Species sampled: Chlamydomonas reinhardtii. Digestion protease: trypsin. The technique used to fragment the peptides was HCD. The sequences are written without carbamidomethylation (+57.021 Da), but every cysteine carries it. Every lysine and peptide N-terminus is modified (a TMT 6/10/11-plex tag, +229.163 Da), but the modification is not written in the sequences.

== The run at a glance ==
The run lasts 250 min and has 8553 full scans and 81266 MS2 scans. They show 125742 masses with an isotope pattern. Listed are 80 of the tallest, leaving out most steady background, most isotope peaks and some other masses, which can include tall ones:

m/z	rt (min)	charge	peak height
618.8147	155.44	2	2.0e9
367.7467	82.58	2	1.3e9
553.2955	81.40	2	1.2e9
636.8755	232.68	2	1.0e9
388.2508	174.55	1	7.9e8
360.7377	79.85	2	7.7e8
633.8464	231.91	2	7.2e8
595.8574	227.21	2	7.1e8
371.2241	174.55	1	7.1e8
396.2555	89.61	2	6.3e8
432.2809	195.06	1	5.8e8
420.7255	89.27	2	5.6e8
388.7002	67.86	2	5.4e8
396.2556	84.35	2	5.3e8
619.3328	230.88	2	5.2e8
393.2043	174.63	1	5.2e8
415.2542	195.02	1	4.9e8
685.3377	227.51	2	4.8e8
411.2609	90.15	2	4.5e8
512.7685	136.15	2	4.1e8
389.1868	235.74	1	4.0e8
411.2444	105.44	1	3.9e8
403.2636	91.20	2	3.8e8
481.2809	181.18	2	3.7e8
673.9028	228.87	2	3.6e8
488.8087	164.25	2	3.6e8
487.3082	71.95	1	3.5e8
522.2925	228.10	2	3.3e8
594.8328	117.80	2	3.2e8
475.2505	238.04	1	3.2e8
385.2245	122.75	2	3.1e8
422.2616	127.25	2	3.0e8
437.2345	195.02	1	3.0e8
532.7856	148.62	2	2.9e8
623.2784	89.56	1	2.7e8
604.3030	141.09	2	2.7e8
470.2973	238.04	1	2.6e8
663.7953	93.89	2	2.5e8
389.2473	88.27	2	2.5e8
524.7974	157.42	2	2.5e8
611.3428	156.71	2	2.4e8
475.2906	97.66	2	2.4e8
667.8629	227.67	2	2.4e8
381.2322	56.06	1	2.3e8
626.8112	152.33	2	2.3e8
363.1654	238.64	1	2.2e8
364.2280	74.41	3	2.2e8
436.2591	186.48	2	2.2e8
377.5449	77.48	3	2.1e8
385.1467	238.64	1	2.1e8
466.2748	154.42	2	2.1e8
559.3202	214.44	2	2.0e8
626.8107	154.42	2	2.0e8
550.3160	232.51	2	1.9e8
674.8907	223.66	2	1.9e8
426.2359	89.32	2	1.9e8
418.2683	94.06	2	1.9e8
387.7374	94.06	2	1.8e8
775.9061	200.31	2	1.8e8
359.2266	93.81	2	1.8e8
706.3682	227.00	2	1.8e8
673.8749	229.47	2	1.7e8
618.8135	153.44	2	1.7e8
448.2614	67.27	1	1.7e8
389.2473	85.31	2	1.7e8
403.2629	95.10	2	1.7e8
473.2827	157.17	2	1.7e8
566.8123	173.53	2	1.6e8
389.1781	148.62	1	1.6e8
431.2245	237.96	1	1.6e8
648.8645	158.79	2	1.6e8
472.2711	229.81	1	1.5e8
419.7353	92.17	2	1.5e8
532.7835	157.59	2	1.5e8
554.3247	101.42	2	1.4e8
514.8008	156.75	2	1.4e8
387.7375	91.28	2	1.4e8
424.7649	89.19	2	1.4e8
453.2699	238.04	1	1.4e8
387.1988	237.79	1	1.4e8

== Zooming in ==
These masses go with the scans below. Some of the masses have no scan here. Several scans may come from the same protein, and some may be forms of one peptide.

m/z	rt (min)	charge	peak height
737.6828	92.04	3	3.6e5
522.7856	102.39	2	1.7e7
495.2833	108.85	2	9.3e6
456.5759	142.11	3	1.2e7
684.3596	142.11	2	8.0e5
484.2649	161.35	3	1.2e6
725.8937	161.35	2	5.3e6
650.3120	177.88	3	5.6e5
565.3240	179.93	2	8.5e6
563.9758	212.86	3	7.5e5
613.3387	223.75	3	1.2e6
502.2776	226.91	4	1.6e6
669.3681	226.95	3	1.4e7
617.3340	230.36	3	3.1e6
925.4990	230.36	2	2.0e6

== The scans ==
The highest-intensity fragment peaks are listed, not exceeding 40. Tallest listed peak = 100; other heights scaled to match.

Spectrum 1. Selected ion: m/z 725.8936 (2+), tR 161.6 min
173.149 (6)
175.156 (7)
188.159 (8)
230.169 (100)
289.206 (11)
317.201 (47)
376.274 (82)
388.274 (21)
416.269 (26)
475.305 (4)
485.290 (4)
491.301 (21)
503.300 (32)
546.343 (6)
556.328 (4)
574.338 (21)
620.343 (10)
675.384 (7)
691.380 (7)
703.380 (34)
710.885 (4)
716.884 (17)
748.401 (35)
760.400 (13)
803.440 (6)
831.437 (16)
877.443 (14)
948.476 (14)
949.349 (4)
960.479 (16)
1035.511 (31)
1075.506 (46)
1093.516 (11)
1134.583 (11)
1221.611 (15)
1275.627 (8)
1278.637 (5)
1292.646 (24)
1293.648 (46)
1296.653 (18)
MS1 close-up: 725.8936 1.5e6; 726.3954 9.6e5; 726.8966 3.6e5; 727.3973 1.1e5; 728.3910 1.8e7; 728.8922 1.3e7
Annotated peaks: {"230.169": "whole tag", "289.206": "a1", "317.201": "b1", "376.274": "y1", "388.274": "a2", "416.269": "b2", "475.305": "a3", "485.290": "b3-H2O", "491.301": "y2", "503.300": "b3", "546.343": "a4", "556.328": "b4-H2O", "574.338": "b4", "620.343": "y3", "675.384": "a5", "691.380": "y4", "703.380": "b5", "716.884": "precursor-H2O++", "748.401": "y5", "760.400": "b6", "803.440": "a7", "831.437": "b7", "877.443": "y6", "948.476": "y7", "960.479": "b8", "1035.511": "y8", "1075.506": "b9", "1134.583": "y9"}
Best candidate: SVSAEGAEDK
Confidence in the match: 99%

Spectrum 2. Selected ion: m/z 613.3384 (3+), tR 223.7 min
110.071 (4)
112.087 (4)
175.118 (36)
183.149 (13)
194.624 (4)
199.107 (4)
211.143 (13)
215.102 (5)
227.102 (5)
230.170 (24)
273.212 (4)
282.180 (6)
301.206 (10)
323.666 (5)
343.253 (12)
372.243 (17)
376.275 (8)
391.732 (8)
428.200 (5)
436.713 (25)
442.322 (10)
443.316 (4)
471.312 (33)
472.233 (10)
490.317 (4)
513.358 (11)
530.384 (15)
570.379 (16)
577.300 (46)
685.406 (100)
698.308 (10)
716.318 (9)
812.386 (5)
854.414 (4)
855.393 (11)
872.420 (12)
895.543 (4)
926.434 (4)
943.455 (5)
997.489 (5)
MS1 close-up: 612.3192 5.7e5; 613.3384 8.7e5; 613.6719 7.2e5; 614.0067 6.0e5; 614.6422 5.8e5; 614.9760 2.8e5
Annotated peaks: {"112.087": "Imm-R-NH3", "175.118": "y1", "183.149": "internal PL-CO", "194.624": "y3++", "199.107": "internal PE-CO", "211.143": "internal PL", "215.102": "internal VD", "227.102": "internal PE", "230.170": "whole tag", "273.212": "a1", "282.180": "internal PLA", "301.206": "b1", "323.666": "y5++", "372.243": "b2", "428.200": "y7-NH3++", "436.713": "y7++", "443.316": "a3", "471.312": "b3", "472.233": "y8++", "570.379": "b4", "577.300": "y10++", "685.406": "b5", "698.308": "internal PEEEGR", "854.414": "y7-H2O", "855.393": "y7-NH3", "872.420": "y7", "895.543": "b7", "926.434": "y8-NH3", "943.455": "y8"}
Best candidate: AAVVDPLAPEEEGRR
Confidence in the match: 99%

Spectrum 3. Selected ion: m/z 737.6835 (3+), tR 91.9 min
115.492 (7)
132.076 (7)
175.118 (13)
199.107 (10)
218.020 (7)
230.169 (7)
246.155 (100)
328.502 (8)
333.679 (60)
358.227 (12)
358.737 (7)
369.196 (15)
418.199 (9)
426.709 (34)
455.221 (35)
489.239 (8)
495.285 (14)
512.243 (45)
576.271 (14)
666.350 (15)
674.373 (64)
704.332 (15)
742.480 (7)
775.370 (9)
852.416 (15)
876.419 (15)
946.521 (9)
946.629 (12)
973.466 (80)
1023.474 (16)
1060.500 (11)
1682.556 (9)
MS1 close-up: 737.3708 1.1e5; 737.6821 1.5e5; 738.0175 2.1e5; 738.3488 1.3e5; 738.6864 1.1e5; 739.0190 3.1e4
Annotated peaks: {"175.118": "y1", "199.107": "internal PT", "230.169": "whole tag", "246.155": "y2", "333.679": "b4++", "358.227": "b1", "369.196": "b5++", "418.199": "y4", "426.709": "b6++", "455.221": "b7++", "489.239": "y5", "495.285": "b2", "512.243": "b8++", "576.271": "b9++", "666.350": "b4", "704.332": "y7", "775.370": "y8", "852.416": "b6", "876.419": "y9", "973.466": "y10", "1023.474": "b8", "1060.500": "y11"}
Best candidate: QHGNADGNQSPTASQAGDAR
Confidence in the match: 99%

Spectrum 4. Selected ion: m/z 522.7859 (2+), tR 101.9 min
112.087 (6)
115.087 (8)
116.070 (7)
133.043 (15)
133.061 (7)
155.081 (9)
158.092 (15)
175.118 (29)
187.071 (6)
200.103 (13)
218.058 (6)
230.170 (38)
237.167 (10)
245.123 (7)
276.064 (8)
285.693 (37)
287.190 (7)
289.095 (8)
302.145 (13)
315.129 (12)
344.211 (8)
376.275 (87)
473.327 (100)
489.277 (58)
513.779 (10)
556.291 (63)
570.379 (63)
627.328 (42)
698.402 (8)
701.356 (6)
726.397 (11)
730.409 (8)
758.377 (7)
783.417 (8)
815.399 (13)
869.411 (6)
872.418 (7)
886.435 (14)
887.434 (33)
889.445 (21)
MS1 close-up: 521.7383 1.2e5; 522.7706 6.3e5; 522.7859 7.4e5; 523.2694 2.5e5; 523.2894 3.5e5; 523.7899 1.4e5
Annotated peaks: {"112.087": "Imm-R-NH3", "158.092": "y1-NH3", "175.118": "y1", "230.170": "whole tag", "245.123": "y2-NH3", "287.190": "b1", "302.145": "y3-NH3", "344.211": "b2", "489.277": "y5", "513.779": "precursor-H2O++", "556.291": "b4", "627.328": "b5", "698.402": "a6", "701.356": "y7", "726.397": "b6", "758.377": "y8", "783.417": "b7"}
Best candidate: GGPDAVGSR
Confidence in the match: 99%

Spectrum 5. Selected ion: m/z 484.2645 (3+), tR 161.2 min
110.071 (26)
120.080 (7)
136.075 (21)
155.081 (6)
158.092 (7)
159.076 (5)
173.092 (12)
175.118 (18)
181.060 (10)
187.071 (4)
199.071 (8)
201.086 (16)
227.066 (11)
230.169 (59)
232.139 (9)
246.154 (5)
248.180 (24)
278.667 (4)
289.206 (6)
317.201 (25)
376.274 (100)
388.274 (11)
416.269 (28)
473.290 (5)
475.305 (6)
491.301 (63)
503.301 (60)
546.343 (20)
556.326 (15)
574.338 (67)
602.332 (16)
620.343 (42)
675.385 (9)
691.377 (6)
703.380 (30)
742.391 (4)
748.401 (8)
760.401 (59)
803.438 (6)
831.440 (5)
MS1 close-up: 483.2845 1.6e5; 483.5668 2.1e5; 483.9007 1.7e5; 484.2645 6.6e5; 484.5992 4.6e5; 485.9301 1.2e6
Same neutral mass as scan 1, at another charge and at about the same time. The peaks in common include that scan's b5, b6, b7, y1, y2, y3, y4 and y5.
Annotated peaks: {"159.076": "internal SA", "173.092": "internal AE-CO", "187.071": "internal EG", "201.086": "internal AE", "230.169": "whole tag", "246.154": "y2++", "289.206": "a1", "317.201": "b1", "376.274": "y1", "388.274": "a2", "416.269": "b2", "473.290": "y2-H2O", "475.305": "a3", "491.301": "y2", "503.301": "b3", "546.343": "a4", "556.326": "b4-H2O", "574.338": "b4", "602.332": "y3-H2O", "620.343": "y3", "675.385": "a5", "691.377": "y4", "703.380": "b5", "742.391": "b6-H2O", "748.401": "y5", "760.401": "b6", "803.438": "a7", "831.440": "b7"}
Best candidate: SVSAEGAEDK
Confidence in the match: 99%

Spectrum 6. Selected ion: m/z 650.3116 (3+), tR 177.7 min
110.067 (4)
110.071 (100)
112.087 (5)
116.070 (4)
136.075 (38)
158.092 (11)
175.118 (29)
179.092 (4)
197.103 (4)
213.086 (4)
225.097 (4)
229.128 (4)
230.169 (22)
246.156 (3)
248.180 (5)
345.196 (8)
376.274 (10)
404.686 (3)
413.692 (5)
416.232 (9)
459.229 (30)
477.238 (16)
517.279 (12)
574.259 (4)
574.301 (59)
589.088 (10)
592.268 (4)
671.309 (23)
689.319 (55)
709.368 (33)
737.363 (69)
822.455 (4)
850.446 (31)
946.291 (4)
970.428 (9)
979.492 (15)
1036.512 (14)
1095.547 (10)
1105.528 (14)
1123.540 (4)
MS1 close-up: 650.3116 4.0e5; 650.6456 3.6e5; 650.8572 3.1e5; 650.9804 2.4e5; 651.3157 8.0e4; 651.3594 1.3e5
Annotated peaks: no assignments
Best candidate: not identified

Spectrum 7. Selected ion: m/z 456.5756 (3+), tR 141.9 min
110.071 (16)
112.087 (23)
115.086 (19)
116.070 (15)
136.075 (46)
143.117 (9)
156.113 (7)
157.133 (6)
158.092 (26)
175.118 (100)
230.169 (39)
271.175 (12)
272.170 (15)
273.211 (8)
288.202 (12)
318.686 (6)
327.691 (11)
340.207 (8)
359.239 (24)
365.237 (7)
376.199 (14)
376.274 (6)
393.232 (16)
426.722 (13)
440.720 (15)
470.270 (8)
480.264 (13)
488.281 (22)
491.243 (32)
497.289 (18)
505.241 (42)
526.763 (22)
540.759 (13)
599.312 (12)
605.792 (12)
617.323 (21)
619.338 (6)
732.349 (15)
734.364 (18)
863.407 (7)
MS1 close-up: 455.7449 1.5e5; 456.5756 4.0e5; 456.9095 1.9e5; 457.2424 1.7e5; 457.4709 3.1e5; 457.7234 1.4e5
Annotated peaks: {"112.087": "Imm-R-NH3", "136.075": "Imm-Y", "158.092": "y1-NH3", "175.118": "y1", "230.169": "whole tag", "271.175": "y2-NH3", "288.202": "y2", "318.686": "b3++", "359.239": "y3", "365.237": "a1", "376.199": "b4++", "393.232": "b1", "440.720": "b5++", "470.270": "y4-H2O", "480.264": "b2", "488.281": "y4", "505.241": "b6++", "540.759": "b7++", "599.312": "y5-H2O", "617.323": "y5", "619.338": "b3-NH3", "732.349": "y6", "734.364": "b4-NH3", "863.407": "b5-NH3"}
Best candidate: YSRDEEALR
Confidence in the match: 99%

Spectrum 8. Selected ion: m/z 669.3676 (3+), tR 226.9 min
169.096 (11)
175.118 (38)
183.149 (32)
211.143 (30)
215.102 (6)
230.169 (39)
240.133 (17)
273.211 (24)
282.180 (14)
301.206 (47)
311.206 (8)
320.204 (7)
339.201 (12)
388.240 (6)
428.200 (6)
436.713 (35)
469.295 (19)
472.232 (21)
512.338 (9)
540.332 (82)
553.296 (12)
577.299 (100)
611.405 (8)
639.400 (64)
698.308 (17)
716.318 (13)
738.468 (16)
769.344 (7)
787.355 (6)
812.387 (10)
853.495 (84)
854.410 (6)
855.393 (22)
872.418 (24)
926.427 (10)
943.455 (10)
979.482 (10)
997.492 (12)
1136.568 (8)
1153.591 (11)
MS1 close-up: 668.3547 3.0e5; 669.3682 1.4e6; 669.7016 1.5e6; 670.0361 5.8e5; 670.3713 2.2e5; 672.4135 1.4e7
Compared with scan 2, this peptide measures about 168.09 Da heavier. Shared peaks include scan 2's b1, y1, y7, y7++, y8, y8++ and y10++. Moved by the same mass: scan 2's b2 to 540.332 (b4 here), b3 to 639.400 (b5 here), b4 to 738.468 (b6 here), b5 to 853.495 (b7 here).
Annotated peaks: {"169.096": "internal PA", "175.118": "y1", "183.149": "internal PL-CO", "211.143": "internal PL", "215.102": "internal VD", "230.169": "whole tag", "240.133": "internal PAA", "273.211": "a1", "282.180": "internal PLA", "301.206": "b1", "339.201": "internal PAAV", "388.240": "y3", "428.200": "y7-NH3++", "436.713": "y7++", "469.295": "b3", "472.232": "y8++", "512.338": "a4", "540.332": "b4", "553.296": "internal PAAVVD", "577.299": "y10++", "611.405": "a5", "639.400": "b5", "698.308": "internal PEEEGR", "738.468": "b6", "853.495": "b7", "854.410": "y7-H2O", "855.393": "y7-NH3", "872.418": "y7", "926.427": "y8-NH3", "943.455": "y8", "1136.568": "y10-NH3", "1153.591": "y10"}
Best candidate: APAAVVDPLAPEEEGRR
Confidence in the match: 99%

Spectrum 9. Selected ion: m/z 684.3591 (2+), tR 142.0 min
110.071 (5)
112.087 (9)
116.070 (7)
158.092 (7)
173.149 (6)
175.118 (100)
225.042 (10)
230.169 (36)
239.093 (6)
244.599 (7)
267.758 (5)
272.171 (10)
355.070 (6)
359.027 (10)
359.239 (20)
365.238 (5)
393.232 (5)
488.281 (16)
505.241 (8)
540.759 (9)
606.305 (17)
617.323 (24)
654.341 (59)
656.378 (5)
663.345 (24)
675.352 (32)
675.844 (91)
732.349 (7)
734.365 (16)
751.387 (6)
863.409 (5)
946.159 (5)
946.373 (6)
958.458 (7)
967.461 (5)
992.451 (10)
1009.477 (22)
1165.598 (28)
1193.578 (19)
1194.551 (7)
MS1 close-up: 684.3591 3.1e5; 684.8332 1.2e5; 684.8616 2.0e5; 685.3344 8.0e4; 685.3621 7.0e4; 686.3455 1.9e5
Same neutral mass as scan 7, at another charge and at about the same time. Recurring here: that scan's b1, b6++, b7++, y1, y3, y4, y5 and y6.
Annotated peaks: {"112.087": "Imm-R-NH3", "158.092": "y1-NH3", "175.118": "y1", "230.169": "whole tag", "359.239": "y3", "365.238": "a1", "393.232": "b1", "488.281": "y4", "505.241": "b6++", "540.759": "b7++", "617.323": "y5", "675.352": "precursor-H2O++", "675.844": "precursor-NH3++", "732.349": "y6", "734.365": "b4-NH3", "751.387": "b4", "863.409": "b5-NH3", "958.458": "y8-NH3", "992.451": "b6-NH3", "1009.477": "b6"}
Best candidate: YSRDEEALR
Confidence in the match: 99%

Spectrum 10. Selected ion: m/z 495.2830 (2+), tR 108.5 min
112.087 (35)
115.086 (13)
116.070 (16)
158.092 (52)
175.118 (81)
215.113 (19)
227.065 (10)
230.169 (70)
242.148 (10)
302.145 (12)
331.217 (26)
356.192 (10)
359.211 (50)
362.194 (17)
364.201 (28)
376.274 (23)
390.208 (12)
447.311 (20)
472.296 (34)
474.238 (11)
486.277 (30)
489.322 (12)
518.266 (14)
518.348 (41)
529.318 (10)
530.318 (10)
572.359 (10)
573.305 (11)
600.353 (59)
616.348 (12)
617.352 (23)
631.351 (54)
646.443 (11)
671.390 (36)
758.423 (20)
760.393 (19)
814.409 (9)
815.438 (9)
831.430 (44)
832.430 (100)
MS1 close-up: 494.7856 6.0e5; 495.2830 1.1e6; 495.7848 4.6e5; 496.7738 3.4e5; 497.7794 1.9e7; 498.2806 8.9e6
Annotated peaks: {"112.087": "Imm-R-NH3", "158.092": "y1-NH3", "175.118": "y1", "215.113": "y2-NH3", "230.169": "whole tag", "242.148": "internal LQ", "302.145": "y3-NH3", "331.217": "a1", "359.211": "b1", "390.208": "y4", "472.296": "b2", "486.277": "precursor-H2O++", "518.266": "y5", "572.359": "a3", "600.353": "b3", "631.351": "y6", "671.390": "b4", "758.423": "b5", "815.438": "b6"}
Best candidate: ELQASGR
Confidence in the match: 99%

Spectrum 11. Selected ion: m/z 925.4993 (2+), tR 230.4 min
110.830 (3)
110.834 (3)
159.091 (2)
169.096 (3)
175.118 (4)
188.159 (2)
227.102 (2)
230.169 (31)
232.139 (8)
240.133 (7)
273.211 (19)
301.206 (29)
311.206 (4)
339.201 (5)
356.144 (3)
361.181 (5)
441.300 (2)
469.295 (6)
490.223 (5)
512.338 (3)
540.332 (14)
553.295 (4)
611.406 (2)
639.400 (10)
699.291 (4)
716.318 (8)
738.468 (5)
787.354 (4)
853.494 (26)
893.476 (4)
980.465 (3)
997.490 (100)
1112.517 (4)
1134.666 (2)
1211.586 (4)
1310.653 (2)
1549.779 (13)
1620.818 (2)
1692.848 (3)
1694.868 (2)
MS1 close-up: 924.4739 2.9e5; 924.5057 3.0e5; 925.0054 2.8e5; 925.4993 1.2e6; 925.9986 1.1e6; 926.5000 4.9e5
Against scan 8, the neutral mass is about 156.10 Da lighter. The peaks in common include scan 8's b1, b3, b4, b5, b6, b7 and y1. Moved by the same mass: scan 8's y3 to 232.139 (y2 here), y7 to 716.318 (y6 here), y8 to 787.354 (y7 here), y10 to 997.490 (y9 here).
Annotated peaks: {"169.096": "internal PA", "175.118": "y1", "227.102": "internal PE", "230.169": "whole tag", "232.139": "y2", "240.133": "internal PAA", "273.211": "a1", "301.206": "b1", "339.201": "internal PAAV", "356.144": "internal PEE", "361.181": "y3", "441.300": "a3", "469.295": "b3", "490.223": "y4", "512.338": "a4", "540.332": "b4", "553.295": "internal PAAVVD", "611.406": "a5", "639.400": "b5", "699.291": "y6-NH3", "716.318": "y6", "738.468": "b6", "787.354": "y7", "853.494": "b7", "980.465": "y9-NH3", "997.490": "y9", "1112.517": "y10", "1134.666": "b10", "1211.586": "y11", "1310.653": "y12", "1549.779": "y15"}
Best candidate: APAAVVDPLAPEEEGR
Confidence in the match: 99%

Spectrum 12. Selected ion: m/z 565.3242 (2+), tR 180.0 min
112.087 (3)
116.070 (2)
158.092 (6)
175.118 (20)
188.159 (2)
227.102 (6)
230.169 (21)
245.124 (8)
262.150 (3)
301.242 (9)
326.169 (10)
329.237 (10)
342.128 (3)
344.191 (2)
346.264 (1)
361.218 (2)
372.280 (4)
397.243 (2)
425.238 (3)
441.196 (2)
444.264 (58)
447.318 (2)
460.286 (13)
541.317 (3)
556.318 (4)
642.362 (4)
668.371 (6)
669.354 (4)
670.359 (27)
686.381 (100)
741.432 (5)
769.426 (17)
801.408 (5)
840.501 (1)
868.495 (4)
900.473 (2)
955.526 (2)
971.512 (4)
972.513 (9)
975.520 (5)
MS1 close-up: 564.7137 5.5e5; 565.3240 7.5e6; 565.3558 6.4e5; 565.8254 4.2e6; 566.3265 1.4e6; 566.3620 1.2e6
Annotated peaks: {"112.087": "Imm-R-NH3", "158.092": "y1-NH3", "175.118": "y1", "227.102": "internal PE", "230.169": "whole tag", "245.124": "y2-NH3", "262.150": "y2", "301.242": "a1", "326.169": "internal PEV", "329.237": "b1", "342.128": "internal DPE", "344.191": "y3-NH3", "361.218": "y3", "425.238": "internal PEVV", "441.196": "internal DPEV", "444.264": "b2", "460.286": "y4", "541.317": "b3", "556.318": "precursor-H2O++", "642.362": "a4", "668.371": "y6-H2O", "669.354": "y6-NH3", "670.359": "b4", "686.381": "y6", "741.432": "a5", "769.426": "b5", "801.408": "y7", "840.501": "a6", "868.495": "b6", "955.526": "b7"}
Best candidate: VDPEVVSR
Confidence in the match: 99%

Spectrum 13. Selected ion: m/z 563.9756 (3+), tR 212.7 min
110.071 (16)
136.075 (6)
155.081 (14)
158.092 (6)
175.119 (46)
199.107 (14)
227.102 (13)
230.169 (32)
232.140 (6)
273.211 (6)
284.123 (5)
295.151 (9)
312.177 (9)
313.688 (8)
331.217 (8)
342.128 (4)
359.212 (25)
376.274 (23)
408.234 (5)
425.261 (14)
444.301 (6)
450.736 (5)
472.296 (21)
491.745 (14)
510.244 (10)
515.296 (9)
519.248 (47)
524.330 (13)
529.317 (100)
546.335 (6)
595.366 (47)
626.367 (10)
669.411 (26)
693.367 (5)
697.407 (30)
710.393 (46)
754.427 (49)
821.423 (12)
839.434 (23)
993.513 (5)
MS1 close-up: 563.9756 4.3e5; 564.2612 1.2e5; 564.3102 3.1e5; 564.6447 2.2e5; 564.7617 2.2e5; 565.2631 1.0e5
Annotated peaks: {"110.071": "Imm-H", "155.081": "internal GP", "158.092": "y1-NH3", "175.119": "y1", "199.107": "internal PE-CO", "227.102": "internal PE", "230.169": "whole tag", "284.123": "internal GPE", "295.151": "y2-NH3", "312.177": "y2", "331.217": "a1", "342.128": "internal PEN(deam)", "359.212": "b1", "408.234": "y3-NH3", "425.261": "y3", "444.301": "a2", "472.296": "b2", "524.330": "y4", "529.317": "b3", "595.366": "y5", "626.367": "b4", "669.411": "a5", "693.367": "y6-NH3", "697.407": "b5", "710.393": "y6", "754.427": "b6", "821.423": "y7-H2O", "839.434": "y7", "993.513": "y9"}
Best candidate: ELGPAGPEN(deam)AVLHR
Confidence in the match: 99%

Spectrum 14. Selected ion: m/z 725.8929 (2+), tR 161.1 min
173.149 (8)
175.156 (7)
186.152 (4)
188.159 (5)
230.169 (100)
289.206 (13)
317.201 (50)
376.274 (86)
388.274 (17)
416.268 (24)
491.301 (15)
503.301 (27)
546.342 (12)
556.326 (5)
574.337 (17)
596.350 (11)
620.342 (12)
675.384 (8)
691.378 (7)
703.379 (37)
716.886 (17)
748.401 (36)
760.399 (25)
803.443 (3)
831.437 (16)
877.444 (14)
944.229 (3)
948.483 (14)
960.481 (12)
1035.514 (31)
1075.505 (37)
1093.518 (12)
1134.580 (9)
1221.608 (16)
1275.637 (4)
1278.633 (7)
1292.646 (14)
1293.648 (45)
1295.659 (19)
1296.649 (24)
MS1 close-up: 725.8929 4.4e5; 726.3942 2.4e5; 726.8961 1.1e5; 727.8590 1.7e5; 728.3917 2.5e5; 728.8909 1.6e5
The same neutral mass as scan 5, in a different charge state and at about the same time. Shared peaks include that scan's b5, b6, b7, y1, y2, y3, y4 and y5.
Annotated peaks: {"230.169": "whole tag", "289.206": "a1", "317.201": "b1", "376.274": "y1", "388.274": "a2", "416.268": "b2", "491.301": "y2", "503.301": "b3", "546.342": "a4", "556.326": "b4-H2O", "574.337": "b4", "620.342": "y3", "675.384": "a5", "691.378": "y4", "703.379": "b5", "716.886": "precursor-H2O++", "748.401": "y5", "760.399": "b6", "803.443": "a7", "831.437": "b7", "877.444": "y6", "948.483": "y7", "960.481": "b8", "1035.514": "y8", "1075.505": "b9", "1134.580": "y9"}
Best candidate: SVSAEGAEDK
Confidence in the match: 99%

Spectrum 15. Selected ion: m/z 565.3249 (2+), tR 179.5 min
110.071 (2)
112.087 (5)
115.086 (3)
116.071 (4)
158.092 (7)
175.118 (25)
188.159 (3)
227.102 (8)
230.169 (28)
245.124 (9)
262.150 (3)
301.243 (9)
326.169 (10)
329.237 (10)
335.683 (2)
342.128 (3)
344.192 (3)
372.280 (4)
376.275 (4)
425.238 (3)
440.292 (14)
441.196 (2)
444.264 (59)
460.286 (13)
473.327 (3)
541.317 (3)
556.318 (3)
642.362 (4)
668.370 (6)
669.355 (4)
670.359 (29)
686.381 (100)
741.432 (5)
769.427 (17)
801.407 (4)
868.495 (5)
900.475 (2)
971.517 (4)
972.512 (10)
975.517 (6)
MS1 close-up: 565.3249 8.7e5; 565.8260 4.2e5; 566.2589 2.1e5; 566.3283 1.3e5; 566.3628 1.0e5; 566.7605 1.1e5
The same precursor as scan 12. The peaks in common include that scan's b4, b5, b6, y1, y2, y4, y6 and y7.
Annotated peaks: {"112.087": "Imm-R-NH3", "158.092": "y1-NH3", "175.118": "y1", "227.102": "internal PE", "230.169": "whole tag", "245.124": "y2-NH3", "262.150": "y2", "301.243": "a1", "326.169": "internal PEV", "329.237": "b1", "342.128": "internal DPE", "344.192": "y3-NH3", "425.238": "internal PEVV", "441.196": "internal DPEV", "444.264": "b2", "460.286": "y4", "541.317": "b3", "556.318": "precursor-H2O++", "642.362": "a4", "668.370": "y6-H2O", "669.355": "y6-NH3", "670.359": "b4", "686.381": "y6", "741.432": "a5", "769.427": "b5", "801.407": "y7", "868.495": "b6"}
Best candidate: VDPEVVSR
Confidence in the match: 99%

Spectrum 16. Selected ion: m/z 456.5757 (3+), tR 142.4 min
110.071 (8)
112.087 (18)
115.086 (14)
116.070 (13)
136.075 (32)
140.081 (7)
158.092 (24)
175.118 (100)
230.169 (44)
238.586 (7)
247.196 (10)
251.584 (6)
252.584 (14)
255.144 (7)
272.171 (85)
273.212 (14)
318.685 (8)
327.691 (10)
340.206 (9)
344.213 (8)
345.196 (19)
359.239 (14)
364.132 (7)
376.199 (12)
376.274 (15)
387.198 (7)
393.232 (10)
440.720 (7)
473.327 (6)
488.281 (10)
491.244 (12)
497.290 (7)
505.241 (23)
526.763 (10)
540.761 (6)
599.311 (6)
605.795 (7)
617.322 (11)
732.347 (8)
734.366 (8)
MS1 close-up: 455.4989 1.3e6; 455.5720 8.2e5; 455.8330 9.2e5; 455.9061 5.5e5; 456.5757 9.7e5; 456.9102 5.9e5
Same precursor as scan 7. Shared peaks include scan 7's b5++, b6++, b7++, y1, y3, y4, y5 and y6.
Annotated peaks: {"112.087": "Imm-R-NH3", "136.075": "Imm-Y", "158.092": "y1-NH3", "175.118": "y1", "230.169": "whole tag", "318.685": "b3++", "359.239": "y3", "376.199": "b4++", "393.232": "b1", "440.720": "b5++", "488.281": "y4", "505.241": "b6++", "540.761": "b7++", "599.311": "y5-H2O", "617.322": "y5", "732.347": "y6", "734.366": "b4-NH3"}
Best candidate: YSRDEEALR
Confidence in the match: 99%

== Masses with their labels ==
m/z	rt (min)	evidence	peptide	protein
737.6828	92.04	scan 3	QHGNADGNQSPTASQAGDAR	Uncharacterized protein (A0A2K3E6E5)
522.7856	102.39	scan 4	GGPDAVGSR	Uncharacterized protein (A0A2K3E6E5)
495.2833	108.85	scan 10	ELQASGR	Uncharacterized protein (A0A2K3E6E5)
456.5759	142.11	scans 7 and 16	YSRDEEALR	Uncharacterized protein (A0A2K3E6E5)
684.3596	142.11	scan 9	YSRDEEALR	Uncharacterized protein (A0A2K3E6E5)
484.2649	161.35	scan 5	SVSAEGAEDK	Uncharacterized protein (A0A2K3E6E5)
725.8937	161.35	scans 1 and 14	SVSAEGAEDK	Uncharacterized protein (A0A2K3E6E5)
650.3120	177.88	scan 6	unlabelled	-
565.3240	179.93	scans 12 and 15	VDPEVVSR	Uncharacterized protein (A0A2K3E6E5)
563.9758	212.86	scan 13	ELGPAGPEN(deam)AVLHR	Uncharacterized protein (A0A2K3E6E5)
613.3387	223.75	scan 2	AAVVDPLAPEEEGRR	Uncharacterized protein (A0A2K3E6E5)
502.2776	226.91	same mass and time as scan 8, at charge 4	APAAVVDPLAPEEEGRR	Uncharacterized protein (A0A2K3E6E5)
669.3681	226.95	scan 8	APAAVVDPLAPEEEGRR	Uncharacterized protein (A0A2K3E6E5)
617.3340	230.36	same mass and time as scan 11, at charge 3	APAAVVDPLAPEEEGR	Uncharacterized protein (A0A2K3E6E5)
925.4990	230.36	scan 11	APAAVVDPLAPEEEGR	Uncharacterized protein (A0A2K3E6E5)

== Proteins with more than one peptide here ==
- Scans 1, 2, 3, 4, 5, 7, 8, 9, 10, 11, 12, 13, 14, 15 and 16: 10 peptides of Uncharacterized protein (CHLRE_01g025400v5, A0A2K3E6E5). These scans cover residues 1436-1444, 1556-1575, 1613-1629, 1690-1697, 1850-1856, 1909-1917 and 2377-2400 of its 4929 residues.